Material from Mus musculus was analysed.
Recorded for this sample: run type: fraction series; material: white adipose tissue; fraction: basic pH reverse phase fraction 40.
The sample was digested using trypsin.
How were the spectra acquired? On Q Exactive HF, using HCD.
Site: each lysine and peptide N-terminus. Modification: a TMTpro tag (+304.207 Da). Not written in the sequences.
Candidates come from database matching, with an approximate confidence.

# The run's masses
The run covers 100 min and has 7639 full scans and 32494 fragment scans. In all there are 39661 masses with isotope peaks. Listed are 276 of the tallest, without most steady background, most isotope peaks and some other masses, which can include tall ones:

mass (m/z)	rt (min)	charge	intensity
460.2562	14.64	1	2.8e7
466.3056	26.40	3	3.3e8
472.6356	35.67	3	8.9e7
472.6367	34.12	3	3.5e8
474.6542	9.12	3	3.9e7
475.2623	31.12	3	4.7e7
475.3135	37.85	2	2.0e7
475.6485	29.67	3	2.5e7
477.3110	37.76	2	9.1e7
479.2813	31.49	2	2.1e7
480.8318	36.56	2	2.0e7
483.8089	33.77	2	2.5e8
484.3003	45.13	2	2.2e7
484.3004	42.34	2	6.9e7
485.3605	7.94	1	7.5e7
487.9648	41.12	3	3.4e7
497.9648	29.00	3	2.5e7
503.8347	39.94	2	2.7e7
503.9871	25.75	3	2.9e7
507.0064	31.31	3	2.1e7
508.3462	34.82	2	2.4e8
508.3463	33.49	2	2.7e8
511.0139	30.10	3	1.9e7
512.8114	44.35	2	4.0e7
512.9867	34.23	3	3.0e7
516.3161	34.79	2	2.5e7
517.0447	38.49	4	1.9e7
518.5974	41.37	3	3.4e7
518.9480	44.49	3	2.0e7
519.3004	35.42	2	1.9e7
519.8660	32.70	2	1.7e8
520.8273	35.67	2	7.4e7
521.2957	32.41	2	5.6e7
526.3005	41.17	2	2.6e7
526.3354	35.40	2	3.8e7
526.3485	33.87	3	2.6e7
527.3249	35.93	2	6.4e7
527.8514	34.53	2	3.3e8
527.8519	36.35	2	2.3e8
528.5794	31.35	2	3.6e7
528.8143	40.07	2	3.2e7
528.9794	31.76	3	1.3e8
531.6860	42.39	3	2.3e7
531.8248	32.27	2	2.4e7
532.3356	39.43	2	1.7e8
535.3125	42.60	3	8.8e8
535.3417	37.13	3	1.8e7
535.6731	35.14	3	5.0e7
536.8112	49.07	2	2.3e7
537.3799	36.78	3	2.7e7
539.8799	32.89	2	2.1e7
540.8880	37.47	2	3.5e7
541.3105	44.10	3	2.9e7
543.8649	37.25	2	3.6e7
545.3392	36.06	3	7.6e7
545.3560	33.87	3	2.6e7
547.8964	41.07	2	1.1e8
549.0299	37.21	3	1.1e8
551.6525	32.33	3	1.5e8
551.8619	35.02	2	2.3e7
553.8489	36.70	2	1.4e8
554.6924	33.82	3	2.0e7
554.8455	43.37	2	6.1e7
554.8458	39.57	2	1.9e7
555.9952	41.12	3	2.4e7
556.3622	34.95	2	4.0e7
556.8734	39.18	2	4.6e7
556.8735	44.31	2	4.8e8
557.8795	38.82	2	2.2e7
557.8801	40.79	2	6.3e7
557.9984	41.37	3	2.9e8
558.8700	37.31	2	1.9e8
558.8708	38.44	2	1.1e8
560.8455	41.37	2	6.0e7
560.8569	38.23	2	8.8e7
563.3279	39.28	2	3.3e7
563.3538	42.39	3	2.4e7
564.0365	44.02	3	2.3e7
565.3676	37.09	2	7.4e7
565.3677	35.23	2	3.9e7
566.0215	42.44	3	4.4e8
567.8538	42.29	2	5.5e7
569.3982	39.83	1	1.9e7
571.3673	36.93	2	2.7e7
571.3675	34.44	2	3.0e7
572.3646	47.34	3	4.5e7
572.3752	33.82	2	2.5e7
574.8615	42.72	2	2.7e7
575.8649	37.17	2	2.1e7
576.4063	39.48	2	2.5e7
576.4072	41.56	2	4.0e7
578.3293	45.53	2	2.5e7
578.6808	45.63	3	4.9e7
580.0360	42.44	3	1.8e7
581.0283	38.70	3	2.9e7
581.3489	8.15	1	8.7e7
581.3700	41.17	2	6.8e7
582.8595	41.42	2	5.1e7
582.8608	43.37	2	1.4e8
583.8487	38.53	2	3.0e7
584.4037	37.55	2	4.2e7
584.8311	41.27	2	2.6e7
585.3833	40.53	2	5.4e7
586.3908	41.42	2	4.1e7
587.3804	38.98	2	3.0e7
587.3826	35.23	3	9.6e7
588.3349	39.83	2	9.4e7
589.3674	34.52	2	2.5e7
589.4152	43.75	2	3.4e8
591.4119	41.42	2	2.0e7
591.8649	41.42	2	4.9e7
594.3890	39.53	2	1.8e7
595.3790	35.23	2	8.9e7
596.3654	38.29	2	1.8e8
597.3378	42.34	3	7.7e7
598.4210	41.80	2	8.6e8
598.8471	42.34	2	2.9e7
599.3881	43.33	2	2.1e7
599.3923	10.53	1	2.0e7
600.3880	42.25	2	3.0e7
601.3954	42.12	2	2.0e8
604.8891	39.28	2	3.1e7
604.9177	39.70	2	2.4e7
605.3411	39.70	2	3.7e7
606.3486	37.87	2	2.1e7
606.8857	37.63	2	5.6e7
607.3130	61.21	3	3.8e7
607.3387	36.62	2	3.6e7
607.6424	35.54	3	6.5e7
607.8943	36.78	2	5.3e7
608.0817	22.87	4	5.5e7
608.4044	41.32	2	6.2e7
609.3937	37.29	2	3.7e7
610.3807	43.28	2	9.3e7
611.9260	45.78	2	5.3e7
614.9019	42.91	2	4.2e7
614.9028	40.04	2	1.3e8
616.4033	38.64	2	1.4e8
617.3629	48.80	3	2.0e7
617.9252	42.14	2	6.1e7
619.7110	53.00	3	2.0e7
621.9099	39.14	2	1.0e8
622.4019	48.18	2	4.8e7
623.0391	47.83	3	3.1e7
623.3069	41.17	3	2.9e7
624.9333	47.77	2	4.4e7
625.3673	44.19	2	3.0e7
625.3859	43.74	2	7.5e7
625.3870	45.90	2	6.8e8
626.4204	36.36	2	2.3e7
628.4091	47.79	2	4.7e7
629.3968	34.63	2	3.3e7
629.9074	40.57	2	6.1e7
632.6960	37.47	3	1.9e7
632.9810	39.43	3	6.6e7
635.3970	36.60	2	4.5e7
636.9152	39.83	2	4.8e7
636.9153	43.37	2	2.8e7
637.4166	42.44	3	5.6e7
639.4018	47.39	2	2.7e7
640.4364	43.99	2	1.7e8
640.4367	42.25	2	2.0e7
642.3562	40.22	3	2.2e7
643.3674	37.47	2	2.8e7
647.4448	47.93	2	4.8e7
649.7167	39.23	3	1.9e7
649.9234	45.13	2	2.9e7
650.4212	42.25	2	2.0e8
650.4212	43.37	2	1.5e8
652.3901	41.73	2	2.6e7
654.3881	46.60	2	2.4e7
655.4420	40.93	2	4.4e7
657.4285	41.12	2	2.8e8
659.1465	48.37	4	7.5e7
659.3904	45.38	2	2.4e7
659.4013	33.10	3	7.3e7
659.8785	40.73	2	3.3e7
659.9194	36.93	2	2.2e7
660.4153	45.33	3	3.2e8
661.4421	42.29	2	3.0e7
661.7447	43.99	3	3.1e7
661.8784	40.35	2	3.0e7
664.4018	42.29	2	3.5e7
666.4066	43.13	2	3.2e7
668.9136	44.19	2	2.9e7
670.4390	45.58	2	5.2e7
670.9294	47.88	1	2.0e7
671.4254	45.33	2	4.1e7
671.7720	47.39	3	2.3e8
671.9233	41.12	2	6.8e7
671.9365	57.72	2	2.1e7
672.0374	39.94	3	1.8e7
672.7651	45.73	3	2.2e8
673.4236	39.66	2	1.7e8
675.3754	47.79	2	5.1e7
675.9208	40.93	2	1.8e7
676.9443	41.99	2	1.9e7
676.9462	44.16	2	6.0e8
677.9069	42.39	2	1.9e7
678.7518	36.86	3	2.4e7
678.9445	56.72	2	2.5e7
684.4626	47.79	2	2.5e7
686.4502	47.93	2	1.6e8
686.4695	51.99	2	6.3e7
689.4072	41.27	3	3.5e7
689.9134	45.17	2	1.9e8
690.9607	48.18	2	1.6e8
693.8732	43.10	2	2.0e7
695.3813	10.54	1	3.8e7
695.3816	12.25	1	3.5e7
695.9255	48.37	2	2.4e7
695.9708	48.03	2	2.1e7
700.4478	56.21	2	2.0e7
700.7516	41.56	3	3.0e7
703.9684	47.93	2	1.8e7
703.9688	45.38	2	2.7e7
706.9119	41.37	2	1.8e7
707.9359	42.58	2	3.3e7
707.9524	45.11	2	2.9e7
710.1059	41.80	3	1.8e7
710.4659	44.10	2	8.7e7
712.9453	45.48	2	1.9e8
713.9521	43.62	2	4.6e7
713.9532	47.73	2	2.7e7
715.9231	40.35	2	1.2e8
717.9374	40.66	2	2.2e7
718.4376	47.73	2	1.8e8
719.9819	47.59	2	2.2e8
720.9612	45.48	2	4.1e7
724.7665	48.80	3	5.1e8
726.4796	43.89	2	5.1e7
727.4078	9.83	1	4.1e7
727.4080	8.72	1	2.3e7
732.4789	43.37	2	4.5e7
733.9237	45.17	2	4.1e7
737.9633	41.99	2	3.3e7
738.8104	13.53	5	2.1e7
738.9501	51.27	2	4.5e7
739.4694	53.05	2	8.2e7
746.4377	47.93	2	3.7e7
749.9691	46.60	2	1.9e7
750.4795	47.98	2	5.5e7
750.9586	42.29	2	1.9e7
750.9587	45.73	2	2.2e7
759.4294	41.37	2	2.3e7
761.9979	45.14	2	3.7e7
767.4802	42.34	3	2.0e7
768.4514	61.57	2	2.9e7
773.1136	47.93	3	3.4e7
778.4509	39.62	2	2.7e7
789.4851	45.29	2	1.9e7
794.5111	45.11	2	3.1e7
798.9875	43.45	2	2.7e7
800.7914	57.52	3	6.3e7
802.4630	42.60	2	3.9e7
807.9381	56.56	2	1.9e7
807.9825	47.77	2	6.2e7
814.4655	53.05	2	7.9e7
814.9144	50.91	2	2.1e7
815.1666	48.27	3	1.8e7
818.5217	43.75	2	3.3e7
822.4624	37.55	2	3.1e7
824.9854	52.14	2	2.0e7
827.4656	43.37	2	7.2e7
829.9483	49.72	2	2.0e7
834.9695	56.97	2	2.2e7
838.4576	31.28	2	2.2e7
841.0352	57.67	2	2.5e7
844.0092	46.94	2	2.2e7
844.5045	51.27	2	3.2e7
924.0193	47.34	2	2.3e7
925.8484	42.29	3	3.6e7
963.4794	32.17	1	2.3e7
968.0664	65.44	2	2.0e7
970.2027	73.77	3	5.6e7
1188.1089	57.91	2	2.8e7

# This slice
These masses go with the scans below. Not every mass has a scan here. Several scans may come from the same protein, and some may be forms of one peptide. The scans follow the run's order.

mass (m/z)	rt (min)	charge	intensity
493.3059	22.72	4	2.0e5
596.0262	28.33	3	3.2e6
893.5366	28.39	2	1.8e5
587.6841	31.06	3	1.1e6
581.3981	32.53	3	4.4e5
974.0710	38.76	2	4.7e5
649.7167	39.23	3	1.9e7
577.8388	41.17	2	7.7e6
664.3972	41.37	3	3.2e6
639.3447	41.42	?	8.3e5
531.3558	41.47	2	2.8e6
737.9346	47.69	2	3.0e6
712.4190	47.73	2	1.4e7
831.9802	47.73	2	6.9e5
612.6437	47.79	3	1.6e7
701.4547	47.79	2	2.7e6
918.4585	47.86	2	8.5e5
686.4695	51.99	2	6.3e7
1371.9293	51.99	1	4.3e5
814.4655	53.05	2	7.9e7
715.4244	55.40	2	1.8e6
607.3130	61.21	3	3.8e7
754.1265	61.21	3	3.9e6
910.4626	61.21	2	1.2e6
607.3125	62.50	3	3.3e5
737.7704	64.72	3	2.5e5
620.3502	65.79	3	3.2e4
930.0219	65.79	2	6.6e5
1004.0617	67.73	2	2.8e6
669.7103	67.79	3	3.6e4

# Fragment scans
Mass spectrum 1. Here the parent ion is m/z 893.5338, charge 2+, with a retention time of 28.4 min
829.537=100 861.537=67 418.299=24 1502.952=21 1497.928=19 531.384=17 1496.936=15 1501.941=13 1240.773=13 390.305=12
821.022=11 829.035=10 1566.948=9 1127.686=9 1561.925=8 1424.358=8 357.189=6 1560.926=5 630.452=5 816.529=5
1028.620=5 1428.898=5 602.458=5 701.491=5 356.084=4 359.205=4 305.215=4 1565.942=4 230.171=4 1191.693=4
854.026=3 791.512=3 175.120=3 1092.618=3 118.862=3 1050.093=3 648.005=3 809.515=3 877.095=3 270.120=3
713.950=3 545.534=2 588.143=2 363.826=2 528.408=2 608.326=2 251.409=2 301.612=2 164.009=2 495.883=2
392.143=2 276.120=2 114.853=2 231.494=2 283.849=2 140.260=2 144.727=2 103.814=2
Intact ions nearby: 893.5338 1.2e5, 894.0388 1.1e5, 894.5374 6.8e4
Ion assignments:
- y1, 175.120
- whole tag, 305.215
- y3, 359.205
- a1, 390.305
- b1, 418.299
- b2, 531.384
- a3, 602.458
- b3, 630.452
- b4, 701.491
- y4, 791.512
- parent-CH4SO²⁺, 861.537
- y7-CH4SO, 1092.618
- y8-CH4SO, 1191.693
Peptide matches:
- LIVAM[+15.9949]M[+15.9949]KPSR - secure

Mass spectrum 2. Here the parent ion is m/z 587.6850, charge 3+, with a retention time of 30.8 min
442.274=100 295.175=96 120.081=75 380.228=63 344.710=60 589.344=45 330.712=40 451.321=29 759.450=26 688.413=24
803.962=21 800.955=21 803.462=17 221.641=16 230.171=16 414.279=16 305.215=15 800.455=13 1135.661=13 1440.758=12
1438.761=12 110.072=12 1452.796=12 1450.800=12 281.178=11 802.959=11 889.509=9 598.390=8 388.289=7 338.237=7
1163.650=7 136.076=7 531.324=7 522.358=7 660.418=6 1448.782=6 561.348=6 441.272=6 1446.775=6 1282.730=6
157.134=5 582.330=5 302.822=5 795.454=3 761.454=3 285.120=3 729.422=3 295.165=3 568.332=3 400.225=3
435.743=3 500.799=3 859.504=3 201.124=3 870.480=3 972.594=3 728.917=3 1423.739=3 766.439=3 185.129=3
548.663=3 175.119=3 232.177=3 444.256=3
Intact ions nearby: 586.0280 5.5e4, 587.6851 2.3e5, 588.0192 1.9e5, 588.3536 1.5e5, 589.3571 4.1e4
Ion assignments:
- imm F, 120.081
- imm Y, 136.076
- whole tag, 305.215
- b5-NH3²⁺, 400.225
- b6-NH3²⁺, 435.743
- b6²⁺, 444.256
- y1, 451.321
- b7²⁺, 500.799
- b2-NH3, 531.324
- b8²⁺, 582.330
- y2, 598.390
- y3, 761.454
- b6-NH3, 870.480
- a8, 1135.661
- b8, 1163.650
Peptide matches:
- SRPGNALYFK - probable

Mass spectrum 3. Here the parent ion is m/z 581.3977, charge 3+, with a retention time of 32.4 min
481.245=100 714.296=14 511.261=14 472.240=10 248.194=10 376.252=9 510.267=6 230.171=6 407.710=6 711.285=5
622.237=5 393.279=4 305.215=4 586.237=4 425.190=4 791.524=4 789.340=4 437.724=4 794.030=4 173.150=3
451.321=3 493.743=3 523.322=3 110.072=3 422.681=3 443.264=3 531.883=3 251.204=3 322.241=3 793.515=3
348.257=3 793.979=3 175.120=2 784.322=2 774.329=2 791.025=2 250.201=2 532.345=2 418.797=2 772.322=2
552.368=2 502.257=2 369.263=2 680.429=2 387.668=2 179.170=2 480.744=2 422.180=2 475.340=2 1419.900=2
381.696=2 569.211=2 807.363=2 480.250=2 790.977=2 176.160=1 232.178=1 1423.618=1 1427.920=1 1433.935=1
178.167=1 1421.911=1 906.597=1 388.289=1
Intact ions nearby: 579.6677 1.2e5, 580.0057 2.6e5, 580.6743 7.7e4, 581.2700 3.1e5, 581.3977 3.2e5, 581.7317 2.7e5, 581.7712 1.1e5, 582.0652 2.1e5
Ion assignments:
- whole tag, 305.215
- b1²⁺, 369.263
- b2²⁺, 418.797
- y1, 451.321
- b3²⁺, 475.340
- b4²⁺, 531.883
- y2, 552.368
- y3, 680.429
- y4, 793.515
- y5, 906.597
Peptide matches:
- KVLIQTK - probable

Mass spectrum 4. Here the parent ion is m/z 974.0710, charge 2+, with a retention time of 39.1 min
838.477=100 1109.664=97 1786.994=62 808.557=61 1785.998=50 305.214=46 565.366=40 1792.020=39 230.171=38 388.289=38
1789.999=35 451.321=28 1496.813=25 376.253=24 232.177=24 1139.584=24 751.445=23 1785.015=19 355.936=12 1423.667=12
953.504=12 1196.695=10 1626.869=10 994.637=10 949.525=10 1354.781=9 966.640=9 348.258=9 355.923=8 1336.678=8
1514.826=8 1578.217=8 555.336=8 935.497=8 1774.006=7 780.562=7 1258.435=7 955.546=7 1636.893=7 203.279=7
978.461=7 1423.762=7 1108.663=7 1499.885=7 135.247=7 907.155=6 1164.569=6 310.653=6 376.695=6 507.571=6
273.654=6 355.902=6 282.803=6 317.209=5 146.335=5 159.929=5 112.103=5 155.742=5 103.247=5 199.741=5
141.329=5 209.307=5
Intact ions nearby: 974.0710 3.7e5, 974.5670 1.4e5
Ion assignments:
- whole tag, 305.214
- a1, 348.258
- b1, 376.253
- y1, 451.321
- b4²⁺, 555.336
- y2, 565.366
- y3, 751.445
- a2, 780.562
- b2, 808.557
- y4, 838.477
- y5-H2O, 935.497
- y5, 953.504
- a3, 966.640
- b3, 994.637
- b4, 1109.664
- y6, 1139.584
- b5, 1196.695
- b7, 1496.813
Peptide matches:
- AKWDSWNK - secure

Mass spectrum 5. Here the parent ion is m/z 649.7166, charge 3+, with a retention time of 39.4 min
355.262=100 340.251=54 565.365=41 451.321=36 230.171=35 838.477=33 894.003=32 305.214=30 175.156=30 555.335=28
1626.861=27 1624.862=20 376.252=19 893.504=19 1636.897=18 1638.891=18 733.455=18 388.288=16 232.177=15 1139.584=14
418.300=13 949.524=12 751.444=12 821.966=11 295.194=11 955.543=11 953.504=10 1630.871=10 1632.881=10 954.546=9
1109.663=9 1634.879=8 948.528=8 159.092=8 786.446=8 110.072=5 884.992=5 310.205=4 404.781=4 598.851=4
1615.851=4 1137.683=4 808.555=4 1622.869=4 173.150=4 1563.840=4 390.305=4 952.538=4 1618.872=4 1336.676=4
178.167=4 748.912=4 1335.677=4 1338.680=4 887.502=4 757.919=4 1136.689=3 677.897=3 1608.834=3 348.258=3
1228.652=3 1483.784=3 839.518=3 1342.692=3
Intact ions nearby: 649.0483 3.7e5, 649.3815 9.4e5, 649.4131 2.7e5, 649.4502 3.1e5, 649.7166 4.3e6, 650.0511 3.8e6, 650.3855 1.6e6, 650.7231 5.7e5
The same neutral mass as scan 4, at another charge and at about the same time. The peaks in common include scan 4's b4, b4²⁺, y1, y2, y3, y4, y5 and y6.
Ion assignments:
- imm W, 159.092
- whole tag, 305.214
- a1, 348.258
- b1, 376.252
- b2²⁺, 404.781
- y1, 451.321
- b4²⁺, 555.335
- y2, 565.365
- b5²⁺, 598.851
- b7²⁺, 748.912
- y3, 751.444
- y7²⁺, 786.446
- b2, 808.555
- y4, 838.477
- y5, 953.504
- b4, 1109.663
- y6, 1139.584
Peptide matches:
- AKWDSWNK - secure

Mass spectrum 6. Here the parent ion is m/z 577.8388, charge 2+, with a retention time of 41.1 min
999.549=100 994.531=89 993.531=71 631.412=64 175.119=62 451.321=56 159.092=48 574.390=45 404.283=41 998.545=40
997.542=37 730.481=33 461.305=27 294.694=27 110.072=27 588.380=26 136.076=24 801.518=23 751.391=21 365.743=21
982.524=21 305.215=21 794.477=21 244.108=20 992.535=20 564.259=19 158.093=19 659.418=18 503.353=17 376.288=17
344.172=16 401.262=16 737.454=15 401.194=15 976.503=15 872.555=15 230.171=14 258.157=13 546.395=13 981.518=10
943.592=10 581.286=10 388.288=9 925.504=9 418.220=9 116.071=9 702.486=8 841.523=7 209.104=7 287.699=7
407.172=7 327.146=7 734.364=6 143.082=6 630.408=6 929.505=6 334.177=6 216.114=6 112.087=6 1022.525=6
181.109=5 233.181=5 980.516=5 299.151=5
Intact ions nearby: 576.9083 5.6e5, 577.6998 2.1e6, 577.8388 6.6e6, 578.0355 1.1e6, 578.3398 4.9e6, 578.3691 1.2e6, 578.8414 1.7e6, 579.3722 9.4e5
Ion assignments:
- imm R-NH3, 112.087
- imm Y, 136.076
- y1-NH3, 158.093
- imm W, 159.092
- y1, 175.119
- whole tag, 305.215
- internal GIY, 334.177
- y2-NH3, 344.172
- a1, 376.288
- y3-NH3, 401.194
- b1, 404.283
- internal YGW, 407.172
- y3, 418.220
- b2, 461.305
- a3, 546.395
- y4-NH3, 564.259
- b3, 574.390
- y4, 581.286
- y6-NH3, 734.364
- b4, 737.454
- y6, 751.391
- b5, 794.477
Peptide matches:
- VGIYGWR - secure

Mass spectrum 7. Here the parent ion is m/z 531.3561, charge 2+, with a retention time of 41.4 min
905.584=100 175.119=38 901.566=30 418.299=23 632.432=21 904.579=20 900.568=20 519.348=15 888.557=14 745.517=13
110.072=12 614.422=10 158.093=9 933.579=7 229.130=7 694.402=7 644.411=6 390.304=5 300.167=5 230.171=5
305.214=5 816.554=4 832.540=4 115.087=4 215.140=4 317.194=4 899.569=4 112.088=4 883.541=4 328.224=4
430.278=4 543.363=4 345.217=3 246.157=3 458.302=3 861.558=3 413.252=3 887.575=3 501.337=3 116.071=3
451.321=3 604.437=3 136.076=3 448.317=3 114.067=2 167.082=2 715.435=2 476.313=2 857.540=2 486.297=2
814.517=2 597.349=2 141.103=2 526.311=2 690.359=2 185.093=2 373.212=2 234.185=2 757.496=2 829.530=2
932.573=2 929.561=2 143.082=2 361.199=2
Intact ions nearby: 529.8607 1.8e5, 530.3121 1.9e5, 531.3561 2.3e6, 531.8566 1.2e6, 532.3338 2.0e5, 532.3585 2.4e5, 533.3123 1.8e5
Ion assignments:
- imm R-NH3, 112.088
- y1-NH3, 158.093
- y1, 175.119
- y2-NH3, 229.130
- y2, 246.157
- y3-NH3, 300.167
- whole tag, 305.214
- y3, 317.194
- internal TIL, 328.224
- a1, 390.304
- y4-NH3, 413.252
- b1, 418.299
- y4, 430.278
- b2-H2O, 501.337
- b2, 519.348
- y5, 543.363
- a3, 604.437
- b3-H2O, 614.422
- b3, 632.432
- y6, 644.411
- b4, 745.517
- b5, 816.554
Peptide matches:
- LTILAAR - secure

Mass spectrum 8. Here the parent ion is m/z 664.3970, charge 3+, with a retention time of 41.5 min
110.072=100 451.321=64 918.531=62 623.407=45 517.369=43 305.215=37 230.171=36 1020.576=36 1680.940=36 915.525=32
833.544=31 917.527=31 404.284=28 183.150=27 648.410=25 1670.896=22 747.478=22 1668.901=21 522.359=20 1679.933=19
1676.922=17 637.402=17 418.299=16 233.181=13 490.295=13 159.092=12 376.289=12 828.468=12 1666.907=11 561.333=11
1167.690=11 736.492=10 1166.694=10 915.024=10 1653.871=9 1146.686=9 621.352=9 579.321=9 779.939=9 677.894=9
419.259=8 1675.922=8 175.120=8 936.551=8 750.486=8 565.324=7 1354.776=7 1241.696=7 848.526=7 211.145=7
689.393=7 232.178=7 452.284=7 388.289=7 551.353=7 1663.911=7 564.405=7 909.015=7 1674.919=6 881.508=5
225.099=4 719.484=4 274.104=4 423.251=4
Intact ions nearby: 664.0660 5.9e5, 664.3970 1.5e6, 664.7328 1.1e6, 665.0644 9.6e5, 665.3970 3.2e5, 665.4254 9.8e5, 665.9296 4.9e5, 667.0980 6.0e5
Ion assignments:
- imm W, 159.092
- whole tag, 305.215
- b1, 419.259
- b5²⁺, 423.251
- y1, 451.321
- b2, 490.295
- b3, 561.333
- b9²⁺, 621.352
- y2, 637.402
- b10²⁺, 677.894
- b4, 689.393
- y3, 750.486
- b5-NH3, 828.468
- y5-H2O, 918.531
- y5, 936.551
- y7, 1146.686
- b9, 1241.696
- b10, 1354.776
Peptide matches:
- NAAQRPLGELWK - secure

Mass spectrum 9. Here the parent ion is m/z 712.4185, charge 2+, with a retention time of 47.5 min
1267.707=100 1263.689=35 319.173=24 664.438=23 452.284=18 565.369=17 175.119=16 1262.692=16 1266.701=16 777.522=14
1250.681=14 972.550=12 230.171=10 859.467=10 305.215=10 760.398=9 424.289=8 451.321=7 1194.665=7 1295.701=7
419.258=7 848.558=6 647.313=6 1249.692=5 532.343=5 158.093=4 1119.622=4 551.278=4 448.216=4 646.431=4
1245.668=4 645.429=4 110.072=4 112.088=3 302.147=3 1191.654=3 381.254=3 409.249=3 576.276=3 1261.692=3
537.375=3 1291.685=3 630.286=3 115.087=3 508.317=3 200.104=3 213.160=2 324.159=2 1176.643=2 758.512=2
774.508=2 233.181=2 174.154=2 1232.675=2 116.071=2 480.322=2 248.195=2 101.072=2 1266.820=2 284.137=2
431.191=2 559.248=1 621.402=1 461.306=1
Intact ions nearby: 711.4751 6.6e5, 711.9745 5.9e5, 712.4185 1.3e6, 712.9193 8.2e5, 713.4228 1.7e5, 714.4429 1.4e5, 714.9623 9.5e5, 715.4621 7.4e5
Ion assignments:
- imm Q, 101.072
- imm R-NH3, 112.088
- y1-NH3, 158.093
- y1, 175.119
- y3-NH3, 302.147
- whole tag, 305.215
- y3, 319.173
- y6²⁺, 324.159
- a1, 424.289
- y4-NH3, 431.191
- y4, 448.216
- b1, 452.284
- a2, 537.375
- y5-NH3, 559.248
- b2, 565.369
- y5, 576.276
- y6-NH3, 630.286
- b3-H2O, 646.431
- y6, 647.313
- b3, 664.438
- y7, 760.398
- b4, 777.522
- b5, 848.558
- y8, 859.467
- y9, 972.550
Peptide matches:
- FIVLAQEGSR - secure

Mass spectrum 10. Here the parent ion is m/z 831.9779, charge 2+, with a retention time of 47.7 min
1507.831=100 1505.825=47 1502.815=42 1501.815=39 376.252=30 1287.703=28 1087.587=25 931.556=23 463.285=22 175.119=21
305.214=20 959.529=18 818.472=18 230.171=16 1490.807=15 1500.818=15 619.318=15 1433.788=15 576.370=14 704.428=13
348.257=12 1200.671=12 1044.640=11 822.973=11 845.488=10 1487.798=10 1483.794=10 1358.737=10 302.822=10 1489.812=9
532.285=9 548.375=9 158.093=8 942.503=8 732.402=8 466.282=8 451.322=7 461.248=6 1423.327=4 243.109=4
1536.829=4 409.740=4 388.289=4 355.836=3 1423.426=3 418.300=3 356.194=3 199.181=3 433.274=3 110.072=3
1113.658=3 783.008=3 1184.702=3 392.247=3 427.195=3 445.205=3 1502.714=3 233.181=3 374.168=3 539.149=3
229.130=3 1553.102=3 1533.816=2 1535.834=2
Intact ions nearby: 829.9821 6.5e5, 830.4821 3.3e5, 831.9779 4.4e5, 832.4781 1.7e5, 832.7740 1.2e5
Ion assignments:
- y1-NH3, 158.093
- y1, 175.119
- y2-NH3, 229.130
- internal QN, 243.109
- whole tag, 305.214
- a1, 348.257
- internal LQN, 356.194
- internal SASQ, 374.168
- b1, 376.252
- y4, 461.248
- b2, 463.285
- y5, 532.285
- a3, 548.375
- b3, 576.370
- y6, 619.318
- b4, 704.428
- y7, 732.402
- b5, 818.472
- parent-H2O²⁺, 822.973
- y8, 845.488
- b6, 931.556
- y9-NH3, 942.503
- y9, 959.529
- b7, 1044.640
- y10, 1087.587
- b8-H2O, 1113.658
- b9-H2O, 1184.702
- y11, 1200.671
- y12, 1287.703
Peptide matches:
- ASLQNLLSASQAR - secure

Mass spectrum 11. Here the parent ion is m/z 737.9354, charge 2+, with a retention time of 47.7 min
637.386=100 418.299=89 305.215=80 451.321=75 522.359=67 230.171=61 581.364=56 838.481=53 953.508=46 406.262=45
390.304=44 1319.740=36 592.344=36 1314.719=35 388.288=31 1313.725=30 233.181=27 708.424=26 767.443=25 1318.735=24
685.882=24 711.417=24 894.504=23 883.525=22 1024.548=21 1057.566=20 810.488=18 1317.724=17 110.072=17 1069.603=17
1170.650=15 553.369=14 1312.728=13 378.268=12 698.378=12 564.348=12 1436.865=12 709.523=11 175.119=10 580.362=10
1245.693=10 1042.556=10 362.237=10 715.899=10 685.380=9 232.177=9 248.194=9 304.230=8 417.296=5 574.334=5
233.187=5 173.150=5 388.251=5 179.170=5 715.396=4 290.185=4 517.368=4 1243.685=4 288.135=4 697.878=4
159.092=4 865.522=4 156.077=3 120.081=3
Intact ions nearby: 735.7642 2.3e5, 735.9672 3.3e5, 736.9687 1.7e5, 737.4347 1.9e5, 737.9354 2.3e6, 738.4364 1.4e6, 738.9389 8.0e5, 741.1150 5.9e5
Ion assignments:
- imm W, 159.092
- whole tag, 305.215
- a1, 390.304
- b1, 418.299
- y1, 451.321
- y2, 522.359
- a2, 553.369
- b2, 581.364
- y3, 637.386
- y4, 708.424
- b3, 767.443
- a4, 810.488
- b4, 838.481
- y5, 894.504
- b5, 953.508
- b6, 1024.548
- y6, 1057.566
Peptide matches:
- LYWADAK - secure

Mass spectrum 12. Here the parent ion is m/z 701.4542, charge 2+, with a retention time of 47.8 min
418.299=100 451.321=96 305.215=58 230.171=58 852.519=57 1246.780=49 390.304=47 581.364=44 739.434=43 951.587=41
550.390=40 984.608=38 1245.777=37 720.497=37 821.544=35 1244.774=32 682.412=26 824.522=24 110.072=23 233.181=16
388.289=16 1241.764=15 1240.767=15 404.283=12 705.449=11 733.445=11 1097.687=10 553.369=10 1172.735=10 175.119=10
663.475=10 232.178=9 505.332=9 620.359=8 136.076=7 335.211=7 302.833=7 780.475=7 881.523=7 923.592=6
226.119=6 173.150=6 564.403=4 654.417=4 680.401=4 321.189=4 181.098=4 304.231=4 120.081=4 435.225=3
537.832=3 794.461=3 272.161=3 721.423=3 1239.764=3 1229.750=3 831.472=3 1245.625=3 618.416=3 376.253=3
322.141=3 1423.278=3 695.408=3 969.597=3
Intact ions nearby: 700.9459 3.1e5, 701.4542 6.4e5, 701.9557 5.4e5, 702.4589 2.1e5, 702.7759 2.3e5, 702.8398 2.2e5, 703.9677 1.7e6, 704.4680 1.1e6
Ion assignments:
- imm Y, 136.076
- internal TGL, 272.161
- whole tag, 305.215
- internal YTG, 322.141
- a1, 390.304
- b1, 418.299
- internal YTGL, 435.225
- y1, 451.321
- y2, 550.390
- a2, 553.369
- b2, 581.364
- a3, 654.417
- y3, 663.475
- b3, 682.412
- y4, 720.497
- b4-H2O, 721.423
- b4, 739.434
- y5, 821.544
- a5, 824.522
- b5, 852.519
- a6, 923.592
- b6, 951.587
- y6, 984.608
Peptide matches:
- LYTGLVK - secure

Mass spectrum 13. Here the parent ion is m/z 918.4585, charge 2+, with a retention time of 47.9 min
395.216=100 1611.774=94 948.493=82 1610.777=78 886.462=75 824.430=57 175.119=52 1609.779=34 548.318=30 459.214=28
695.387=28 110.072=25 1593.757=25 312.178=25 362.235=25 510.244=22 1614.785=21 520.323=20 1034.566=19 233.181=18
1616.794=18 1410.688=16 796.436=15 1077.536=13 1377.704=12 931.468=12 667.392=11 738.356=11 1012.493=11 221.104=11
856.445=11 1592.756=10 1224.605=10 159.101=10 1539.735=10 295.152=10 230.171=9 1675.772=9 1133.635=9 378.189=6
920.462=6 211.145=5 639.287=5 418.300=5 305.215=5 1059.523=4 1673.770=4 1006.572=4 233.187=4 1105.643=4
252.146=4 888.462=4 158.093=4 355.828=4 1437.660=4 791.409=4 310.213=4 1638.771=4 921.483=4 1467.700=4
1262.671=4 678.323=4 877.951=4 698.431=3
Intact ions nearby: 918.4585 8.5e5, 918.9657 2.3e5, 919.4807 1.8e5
Ion assignments:
- imm H, 110.072
- y1-NH3, 158.093
- y1, 175.119
- y2-NH3, 295.152
- whole tag, 305.215
- internal PIV, 310.213
- y2, 312.178
- b1, 362.235
- y3-CH4SO, 395.216
- y3, 459.214
- y4-CH4SO, 510.244
- a2, 520.323
- b2, 548.318
- y5-CH4SO, 639.287
- a3, 667.392
- b3, 695.387
- y6-CH4SO, 738.356
- a4, 796.436
- b4, 824.430
- parent-CH4SO²⁺, 886.462
- b5, 921.483
- y8-CH4SO, 948.493
- a6, 1006.572
- y8, 1012.493
- b6, 1034.566
- y9-CH4SO, 1077.536
- a7, 1105.643
- b7, 1133.635
- y10-CH4SO, 1224.605
- b8, 1262.671
- b9, 1377.704
- y11-CH4SO, 1410.688
Peptide matches:
- GWFEPIVEDM[+15.9949]HR - secure

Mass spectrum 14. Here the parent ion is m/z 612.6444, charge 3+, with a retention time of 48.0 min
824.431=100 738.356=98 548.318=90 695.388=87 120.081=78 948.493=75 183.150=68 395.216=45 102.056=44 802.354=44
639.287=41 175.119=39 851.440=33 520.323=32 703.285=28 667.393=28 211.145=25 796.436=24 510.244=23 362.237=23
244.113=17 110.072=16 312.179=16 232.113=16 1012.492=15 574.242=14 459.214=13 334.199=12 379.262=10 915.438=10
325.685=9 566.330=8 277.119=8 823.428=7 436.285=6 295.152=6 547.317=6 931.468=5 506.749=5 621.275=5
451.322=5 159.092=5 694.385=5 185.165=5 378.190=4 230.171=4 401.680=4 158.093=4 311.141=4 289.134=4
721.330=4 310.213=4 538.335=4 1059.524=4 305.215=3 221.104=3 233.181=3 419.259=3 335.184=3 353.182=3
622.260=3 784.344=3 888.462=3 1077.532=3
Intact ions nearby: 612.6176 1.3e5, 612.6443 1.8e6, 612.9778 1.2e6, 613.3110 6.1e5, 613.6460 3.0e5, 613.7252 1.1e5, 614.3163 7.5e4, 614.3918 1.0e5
Same neutral mass as scan 13, in a different charge state and at about the same time. The peaks in common include scan 13's b1, b2, b3, b4, y1, y2, y3 and y8.
Ion assignments:
- imm E, 102.056
- imm H, 110.072
- imm F, 120.081
- y1-NH3, 158.093
- imm W, 159.092
- y1, 175.119
- internal PI-CO, 183.150
- internal PI, 211.145
- internal FE, 277.119
- y2-NH3, 295.152
- whole tag, 305.215
- internal PIV, 310.213
- y2, 312.179
- b1, 362.237
- y3-CH4SO, 395.216
- y6²⁺, 401.680
- y3, 459.214
- y8²⁺, 506.749
- y4-CH4SO, 510.244
- a2, 520.323
- b2, 548.318
- y4, 574.242
- y5-CH4SO, 639.287
- a3, 667.393
- b3, 695.388
- y5, 703.285
- y6-CH4SO, 738.356
- y6-H2O, 784.344
- a4, 796.436
- y6, 802.354
- b4, 824.431
- y7-CH4SO, 851.440
- y7, 915.438
- y8-CH4SO, 948.493
- y8, 1012.492
- y9-CH4SO, 1077.532
Peptide matches:
- GWFEPIVEDM[+15.9949]HR - secure

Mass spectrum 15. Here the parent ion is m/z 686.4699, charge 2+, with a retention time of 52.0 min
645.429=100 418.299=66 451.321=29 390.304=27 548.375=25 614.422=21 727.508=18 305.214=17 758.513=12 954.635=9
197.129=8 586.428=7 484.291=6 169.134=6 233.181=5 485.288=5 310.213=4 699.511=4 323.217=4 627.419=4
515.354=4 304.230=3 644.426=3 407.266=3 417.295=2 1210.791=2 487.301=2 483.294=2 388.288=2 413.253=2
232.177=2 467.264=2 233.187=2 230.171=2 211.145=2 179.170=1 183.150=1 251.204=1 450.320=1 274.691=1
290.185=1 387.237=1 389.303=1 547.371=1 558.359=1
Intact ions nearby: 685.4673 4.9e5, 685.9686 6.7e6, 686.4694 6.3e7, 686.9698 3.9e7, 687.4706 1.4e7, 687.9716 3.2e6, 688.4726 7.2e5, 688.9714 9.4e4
Ion assignments:
- internal PV-CO, 169.134
- internal LP-CO, 183.150
- internal PV, 197.129
- internal LP, 211.145
- whole tag, 305.214
- internal PVL, 310.213
- a1, 390.304
- internal PVLP, 407.266
- b1, 418.299
- y1, 451.321
- b2, 515.354
- y2, 548.375
- a3, 586.428
- b3, 614.422
- y3-H2O, 627.419
- y3, 645.429
- a4, 699.511
- b4, 727.508
- y4, 758.513
- y6, 954.635
Peptide matches:
- LPVLPPK - secure

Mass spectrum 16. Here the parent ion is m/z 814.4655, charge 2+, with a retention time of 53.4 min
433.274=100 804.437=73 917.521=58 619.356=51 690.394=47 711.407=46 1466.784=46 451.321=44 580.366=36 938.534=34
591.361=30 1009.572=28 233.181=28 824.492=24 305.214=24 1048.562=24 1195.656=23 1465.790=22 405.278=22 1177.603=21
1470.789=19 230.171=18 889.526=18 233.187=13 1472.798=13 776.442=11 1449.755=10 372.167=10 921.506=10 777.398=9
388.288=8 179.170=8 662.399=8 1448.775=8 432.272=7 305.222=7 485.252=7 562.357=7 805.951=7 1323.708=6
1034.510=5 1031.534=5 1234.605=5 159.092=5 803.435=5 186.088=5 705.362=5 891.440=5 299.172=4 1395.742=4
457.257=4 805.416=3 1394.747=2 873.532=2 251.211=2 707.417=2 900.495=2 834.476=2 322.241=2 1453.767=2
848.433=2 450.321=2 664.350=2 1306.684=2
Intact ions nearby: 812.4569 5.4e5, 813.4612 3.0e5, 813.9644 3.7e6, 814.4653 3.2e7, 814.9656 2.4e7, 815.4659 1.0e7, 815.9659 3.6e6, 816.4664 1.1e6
Ion assignments:
- imm W, 159.092
- internal AN, 186.088
- internal ANL, 299.172
- whole tag, 305.214
- internal WAN, 372.167
- a1, 405.278
- b1, 433.274
- y1, 451.321
- internal WANL, 485.252
- y2-H2O, 562.357
- y2, 580.366
- a2, 591.361
- b2, 619.356
- a3, 662.399
- b3, 690.394
- y3, 711.407
- a4, 776.442
- b4, 804.437
- parent-NH3²⁺, 805.951
- y4, 824.492
- a5, 889.526
- b5-NH3, 900.495
- b5, 917.521
- y5-NH3, 921.506
- y5, 938.534
- y6, 1009.572
- b6-NH3, 1031.534
- b6, 1048.562
- b7, 1177.603
- y7, 1195.656
Peptide matches:
- QWANLMEK - secure

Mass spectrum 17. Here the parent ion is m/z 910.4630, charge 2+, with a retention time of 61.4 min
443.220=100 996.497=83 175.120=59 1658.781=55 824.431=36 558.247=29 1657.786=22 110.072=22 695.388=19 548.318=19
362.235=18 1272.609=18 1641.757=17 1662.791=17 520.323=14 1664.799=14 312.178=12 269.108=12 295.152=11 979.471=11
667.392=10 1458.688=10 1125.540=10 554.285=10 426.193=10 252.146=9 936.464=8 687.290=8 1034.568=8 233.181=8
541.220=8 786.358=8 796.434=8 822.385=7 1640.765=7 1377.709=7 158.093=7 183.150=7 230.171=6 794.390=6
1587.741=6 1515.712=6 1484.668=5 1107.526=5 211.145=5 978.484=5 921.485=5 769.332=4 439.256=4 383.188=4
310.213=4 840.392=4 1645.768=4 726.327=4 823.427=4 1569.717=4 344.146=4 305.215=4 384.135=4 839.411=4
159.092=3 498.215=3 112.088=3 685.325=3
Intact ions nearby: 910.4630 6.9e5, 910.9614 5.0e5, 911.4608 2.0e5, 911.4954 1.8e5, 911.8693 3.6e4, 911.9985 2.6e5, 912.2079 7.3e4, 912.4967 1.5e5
Compared with scan 13, this peptide measures about 15.99 Da lighter. Recurring here: that scan's b2, b3, b4, b5, b6, b9, y1 and y2. Shifted by that mass: scan 13's y3 to 443.220, y8 to 996.497.
Ion assignments:
- imm H, 110.072
- imm R-NH3, 112.088
- y1-NH3, 158.093
- imm W, 159.092
- y1, 175.120
- internal PI-CO, 183.150
- internal PI, 211.145
- internal MH, 269.108
- y2-NH3, 295.152
- whole tag, 305.215
- internal PIV, 310.213
- y2, 312.178
- internal VED, 344.146
- b1, 362.235
- internal DMH, 384.135
- y3-NH3, 426.193
- internal EPIV, 439.256
- y3, 443.220
- a2, 520.323
- y4-NH3, 541.220
- b2, 548.318
- internal PIVED, 554.285
- y4, 558.247
- a3, 667.392
- internal PIVEDM, 685.325
- y5, 687.290
- b3, 695.388
- y6-NH3, 769.332
- y6, 786.358
- a4, 796.434
- b4, 824.431
- b5, 921.485
- y8-H2O, 978.484
- y8-NH3, 979.471
- y8, 996.497
- b6, 1034.568
- y9-H2O, 1107.526
- y9, 1125.540
- y10, 1272.609
- b9, 1377.709
- y11, 1458.688
Peptide matches:
- GWFEPIVEDMHR - secure

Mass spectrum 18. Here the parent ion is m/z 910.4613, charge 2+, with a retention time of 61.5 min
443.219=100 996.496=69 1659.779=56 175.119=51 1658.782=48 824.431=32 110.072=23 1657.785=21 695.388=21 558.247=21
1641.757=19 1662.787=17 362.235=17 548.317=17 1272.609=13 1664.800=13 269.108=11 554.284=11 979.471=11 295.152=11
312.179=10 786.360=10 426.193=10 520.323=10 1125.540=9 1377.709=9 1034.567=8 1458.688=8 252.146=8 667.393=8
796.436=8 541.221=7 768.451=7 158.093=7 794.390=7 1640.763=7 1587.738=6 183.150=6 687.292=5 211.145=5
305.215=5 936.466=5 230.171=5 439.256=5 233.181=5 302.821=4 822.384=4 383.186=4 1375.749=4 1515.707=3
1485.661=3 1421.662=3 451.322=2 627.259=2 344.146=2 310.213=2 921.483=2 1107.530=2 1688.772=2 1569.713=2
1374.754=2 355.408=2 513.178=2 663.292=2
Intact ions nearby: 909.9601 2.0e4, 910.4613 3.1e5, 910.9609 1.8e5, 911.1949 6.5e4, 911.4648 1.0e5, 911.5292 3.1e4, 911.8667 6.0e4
Same precursor as scan 17 and at about the same time. Recurring here: scan 17's y3, y4, y5, y6, y8, y9, y10 and y11.
Ion assignments:
- imm H, 110.072
- y1-NH3, 158.093
- y1, 175.119
- internal PI-CO, 183.150
- internal PI, 211.145
- internal MH, 269.108
- y2-NH3, 295.152
- whole tag, 305.215
- internal PIV, 310.213
- y2, 312.179
- internal VED, 344.146
- b1, 362.235
- y3-NH3, 426.193
- internal EPIV, 439.256
- y3, 443.219
- internal EDMH, 513.178
- a2, 520.323
- y4-NH3, 541.221
- b2, 548.317
- internal PIVED, 554.284
- y4, 558.247
- a3, 667.393
- y5, 687.292
- b3, 695.388
- y6, 786.360
- a4, 796.436
- b4, 824.431
- b5, 921.483
- y8-NH3, 979.471
- y8, 996.496
- b6, 1034.567
- y9-H2O, 1107.530
- y9, 1125.540
- y10, 1272.609
- b9, 1377.709
- y11, 1458.688
Peptide matches:
- GWFEPIVEDMHR - secure

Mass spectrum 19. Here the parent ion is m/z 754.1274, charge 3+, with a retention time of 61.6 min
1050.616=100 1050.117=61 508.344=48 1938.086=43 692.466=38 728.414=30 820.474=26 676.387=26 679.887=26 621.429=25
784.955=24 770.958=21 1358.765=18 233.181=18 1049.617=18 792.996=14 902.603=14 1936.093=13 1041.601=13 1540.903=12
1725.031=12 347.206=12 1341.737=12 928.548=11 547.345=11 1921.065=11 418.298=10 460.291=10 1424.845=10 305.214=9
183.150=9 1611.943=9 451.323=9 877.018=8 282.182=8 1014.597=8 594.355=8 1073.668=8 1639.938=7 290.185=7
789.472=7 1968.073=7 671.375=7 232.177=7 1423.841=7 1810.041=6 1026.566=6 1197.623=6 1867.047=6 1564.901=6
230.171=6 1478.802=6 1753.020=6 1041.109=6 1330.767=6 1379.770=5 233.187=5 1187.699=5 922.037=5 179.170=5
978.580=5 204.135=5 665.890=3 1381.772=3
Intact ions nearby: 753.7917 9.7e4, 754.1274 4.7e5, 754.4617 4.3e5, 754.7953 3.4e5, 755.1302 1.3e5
Ion assignments:
- internal PIA, 282.182
- whole tag, 305.214
- b1, 418.298
- y1, 451.323
- y2, 508.344
- b2, 547.345
- b7²⁺, 594.355
- y3, 621.429
- b9-NH3²⁺, 671.375
- b3, 676.387
- b9²⁺, 679.887
- y4, 692.466
- b10²⁺, 728.414
- b11²⁺, 784.955
- b4, 789.472
- y12²⁺, 792.996
- b12²⁺, 820.474
- b13²⁺, 877.018
- y6, 902.603
- y14²⁺, 922.037
- b5-NH3, 928.548
- y8, 1073.668
- b7, 1187.699
- a9, 1330.767
- b9-NH3, 1341.737
- b9, 1358.765
- a12, 1611.943
- b12, 1639.938
- a13, 1725.031
- b13, 1753.020
- b14, 1810.041
Peptide matches:
- IEEIRLEGNPIALGK - secure

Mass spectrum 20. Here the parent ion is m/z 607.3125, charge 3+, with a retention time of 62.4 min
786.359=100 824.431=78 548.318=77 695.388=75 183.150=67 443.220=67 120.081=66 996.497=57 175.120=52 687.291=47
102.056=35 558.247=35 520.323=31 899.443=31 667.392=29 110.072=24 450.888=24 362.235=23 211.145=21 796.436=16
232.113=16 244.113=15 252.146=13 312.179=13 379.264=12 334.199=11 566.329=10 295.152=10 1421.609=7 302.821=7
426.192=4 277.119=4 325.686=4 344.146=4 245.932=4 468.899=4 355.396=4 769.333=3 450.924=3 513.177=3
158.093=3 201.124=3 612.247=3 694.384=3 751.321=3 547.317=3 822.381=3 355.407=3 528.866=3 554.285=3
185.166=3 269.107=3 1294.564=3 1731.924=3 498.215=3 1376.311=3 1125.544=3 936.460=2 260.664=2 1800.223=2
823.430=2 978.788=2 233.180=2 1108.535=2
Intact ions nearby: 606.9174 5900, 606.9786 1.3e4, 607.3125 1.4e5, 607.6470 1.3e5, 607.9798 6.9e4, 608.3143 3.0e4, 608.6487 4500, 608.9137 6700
Same neutral mass as scan 17, at another charge. Shared peaks include scan 17's y1, y2, y3, y4, y5, y6, y8 and y9.
Ion assignments:
- imm E, 102.056
- imm H, 110.072
- imm F, 120.081
- y1-NH3, 158.093
- y1, 175.120
- internal PI-CO, 183.150
- internal PI, 211.145
- internal MH, 269.107
- internal FE, 277.119
- y2-NH3, 295.152
- y2, 312.179
- y5²⁺, 344.146
- b1, 362.235
- y3-NH3, 426.192
- y3, 443.220
- internal EDMH, 513.177
- a2, 520.323
- b2, 548.318
- internal PIVED, 554.285
- y4, 558.247
- a3, 667.392
- y5, 687.291
- b3, 695.388
- y6-NH3, 769.333
- y6, 786.359
- a4, 796.436
- b4, 824.431
- y7, 899.443
- y8, 996.497
- y9, 1125.544
Peptide matches:
- GWFEPIVEDMHR - secure

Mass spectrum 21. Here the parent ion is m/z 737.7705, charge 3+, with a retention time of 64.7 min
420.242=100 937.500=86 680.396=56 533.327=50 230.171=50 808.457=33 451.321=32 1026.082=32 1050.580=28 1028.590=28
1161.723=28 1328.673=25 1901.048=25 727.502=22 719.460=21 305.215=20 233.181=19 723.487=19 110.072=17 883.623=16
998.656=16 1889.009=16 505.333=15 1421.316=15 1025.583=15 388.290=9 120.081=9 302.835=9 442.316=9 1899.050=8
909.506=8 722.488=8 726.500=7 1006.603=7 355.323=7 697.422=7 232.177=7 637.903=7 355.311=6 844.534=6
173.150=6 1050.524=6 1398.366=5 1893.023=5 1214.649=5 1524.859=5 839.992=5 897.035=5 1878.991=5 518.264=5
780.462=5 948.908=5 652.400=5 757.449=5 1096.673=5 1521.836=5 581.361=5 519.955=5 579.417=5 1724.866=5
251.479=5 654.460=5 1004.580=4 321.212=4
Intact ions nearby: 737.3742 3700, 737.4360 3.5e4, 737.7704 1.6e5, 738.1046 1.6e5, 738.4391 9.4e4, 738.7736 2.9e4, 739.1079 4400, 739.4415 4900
Ion assignments:
- imm F, 120.081
- whole tag, 305.215
- b1, 420.242
- y2²⁺, 442.316
- y1, 451.321
- a2, 505.333
- internal IFQE, 518.264
- b2, 533.327
- y4²⁺, 581.361
- y5²⁺, 637.903
- a3, 652.400
- b3, 680.396
- y7-H2O²⁺, 757.449
- a4, 780.462
- b4, 808.457
- y8²⁺, 839.992
- y2, 883.623
- a5, 909.506
- b5, 937.500
- y3, 998.656
- b6, 1050.580
- y4, 1161.723
- b8, 1328.673
Peptide matches:
- DIFQEIYDKK - secure

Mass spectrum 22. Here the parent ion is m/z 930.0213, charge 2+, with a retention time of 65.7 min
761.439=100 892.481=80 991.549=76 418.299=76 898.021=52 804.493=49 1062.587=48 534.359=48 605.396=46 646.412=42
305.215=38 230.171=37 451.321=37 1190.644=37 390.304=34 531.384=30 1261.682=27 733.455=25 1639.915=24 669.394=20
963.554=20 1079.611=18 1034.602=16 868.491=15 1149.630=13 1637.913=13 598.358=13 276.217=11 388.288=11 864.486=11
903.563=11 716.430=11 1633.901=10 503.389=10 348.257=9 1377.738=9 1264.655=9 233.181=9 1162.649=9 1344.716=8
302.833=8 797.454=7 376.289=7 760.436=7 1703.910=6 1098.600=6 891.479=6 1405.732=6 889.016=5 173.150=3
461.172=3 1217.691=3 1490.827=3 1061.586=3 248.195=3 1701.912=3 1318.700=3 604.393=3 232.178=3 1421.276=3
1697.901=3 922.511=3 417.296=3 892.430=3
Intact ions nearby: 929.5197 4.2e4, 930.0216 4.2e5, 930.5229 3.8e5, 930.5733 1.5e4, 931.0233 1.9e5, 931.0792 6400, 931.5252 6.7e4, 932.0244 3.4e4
Ion assignments:
- whole tag, 305.215
- a1, 390.304
- b1, 418.299
- y1, 451.321
- internal DDMV, 461.172
- a2, 503.389
- b2, 531.384
- y2-CH4SO, 534.359
- y2, 598.358
- y3-CH4SO, 605.396
- b3, 646.412
- y3, 669.394
- y4-CH4SO, 733.455
- b4, 761.439
- y4, 797.454
- y5-CH4SO, 804.493
- a5, 864.486
- y5, 868.491
- b5, 892.481
- parent-CH4SO²⁺, 898.021
- y6-CH4SO, 903.563
- a6, 963.554
- b6, 991.549
- y7-CH4SO, 1034.602
- b7, 1062.587
- y7, 1098.600
- y8-CH4SO, 1149.630
- a8, 1162.649
- b8, 1190.644
- b9, 1261.682
- y9-CH4SO, 1264.655
- b10-CH4SO, 1344.716
- y10-CH4SO, 1377.738
Peptide matches:
- LIDDMVAQAM[+15.9949]K - secure

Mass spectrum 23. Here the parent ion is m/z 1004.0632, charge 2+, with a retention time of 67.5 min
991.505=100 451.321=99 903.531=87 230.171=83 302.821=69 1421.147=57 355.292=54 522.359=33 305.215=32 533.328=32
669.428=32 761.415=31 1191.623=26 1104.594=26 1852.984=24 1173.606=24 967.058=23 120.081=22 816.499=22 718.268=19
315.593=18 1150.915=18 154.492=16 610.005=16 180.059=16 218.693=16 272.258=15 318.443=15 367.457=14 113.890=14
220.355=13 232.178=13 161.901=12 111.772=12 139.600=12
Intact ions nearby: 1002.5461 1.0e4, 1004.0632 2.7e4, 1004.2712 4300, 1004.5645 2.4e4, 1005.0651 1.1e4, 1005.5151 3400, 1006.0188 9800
Ion assignments:
- imm F, 120.081
- whole tag, 305.215
- y1, 451.321
- y2, 522.359
- b2, 533.328
- y3, 669.428
- b4, 761.415
- y4, 816.499
- y5, 903.531
- b6, 991.505
- b7, 1104.594
- b8-H2O, 1173.606
- b8, 1191.623
Peptide matches:
- LDNNTELSFFAK - secure

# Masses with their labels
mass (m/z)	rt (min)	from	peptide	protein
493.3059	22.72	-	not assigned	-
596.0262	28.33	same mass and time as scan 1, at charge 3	LIVAM[+15.9949]M[+15.9949]KPSR	Anxa5
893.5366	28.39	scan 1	LIVAM[+15.9949]M[+15.9949]KPSR	Anxa5
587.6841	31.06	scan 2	SRPGNALYFK	Sgcd
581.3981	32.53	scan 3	KVLIQTK	Trap1
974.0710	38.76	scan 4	AKWDSWNK	Dbi
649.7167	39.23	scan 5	AKWDSWNK	Dbi
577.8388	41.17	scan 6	VGIYGWR	Sgcd (or a close relative)
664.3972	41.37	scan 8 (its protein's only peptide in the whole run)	NAAQRPLGELWK	Dtymk (rests on one peptide)
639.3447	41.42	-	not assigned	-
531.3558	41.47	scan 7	LTILAAR	Mylk
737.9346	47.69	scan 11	LYWADAK	Lrp1 (or a close relative)
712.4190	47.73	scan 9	FIVLAQEGSR	Mylk
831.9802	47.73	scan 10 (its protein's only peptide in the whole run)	ASLQNLLSASQAR	Fah (rests on one peptide)
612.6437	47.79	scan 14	GWFEPIVEDM[+15.9949]HR	Apoe
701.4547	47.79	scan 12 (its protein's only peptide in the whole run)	LYTGLVK	Mmaa (rests on one peptide)
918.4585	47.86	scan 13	GWFEPIVEDM[+15.9949]HR	Apoe
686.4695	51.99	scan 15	LPVLPPK	Ogn
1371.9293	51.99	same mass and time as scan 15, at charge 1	LPVLPPK	Ogn
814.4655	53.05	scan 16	QWANLMEK	Apoe
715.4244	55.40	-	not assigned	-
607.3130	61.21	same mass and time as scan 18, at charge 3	GWFEPIVEDMHR	Apoe
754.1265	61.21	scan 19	IEEIRLEGNPIALGK	Ogn
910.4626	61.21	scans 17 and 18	GWFEPIVEDMHR	Apoe
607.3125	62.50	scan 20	GWFEPIVEDMHR	Apoe
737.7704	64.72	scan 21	DIFQEIYDKK	Idh1
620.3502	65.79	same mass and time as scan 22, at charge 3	LIDDMVAQAM[+15.9949]K	Idh1
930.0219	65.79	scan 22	LIDDMVAQAM[+15.9949]K	Idh1
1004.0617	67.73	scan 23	LDNNTELSFFAK	Idh1
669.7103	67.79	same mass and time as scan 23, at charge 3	LDNNTELSFFAK	Idh1

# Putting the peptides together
- Scans 2 and 6: 2 peptides of Delta-sarcoglycan (Sgcd, P82347). These scans cover residues 24-30 and 95-104 of its 289 residues. 1 of the peptides could also come from a close relative.
- Scans 7 and 9: 2 peptides of Myosin light chain kinase, smooth muscle (Mylk, Q6PDN3). These scans cover residues 1165-1174 and 1317-1323 of its 1941 residues.
- Scans 13, 14, 16, 17, 18 and 20: 2 peptides of Apolipoprotein E (Apoe, P08226). These scans cover residues 273-292 of its 311 residues.
- Scans 15 and 19: 2 peptides of Mimecan (Ogn, Q62000). These scans cover residues 182-188 and 267-281 of its 298 residues.
- Scans 21, 22 and 23: 3 peptides of Isocitrate dehydrogenase [NADP] cytoplasmic (Idh1, O88844). These scans cover residues 225-234, 250-260 and 346-357 of its 414 residues.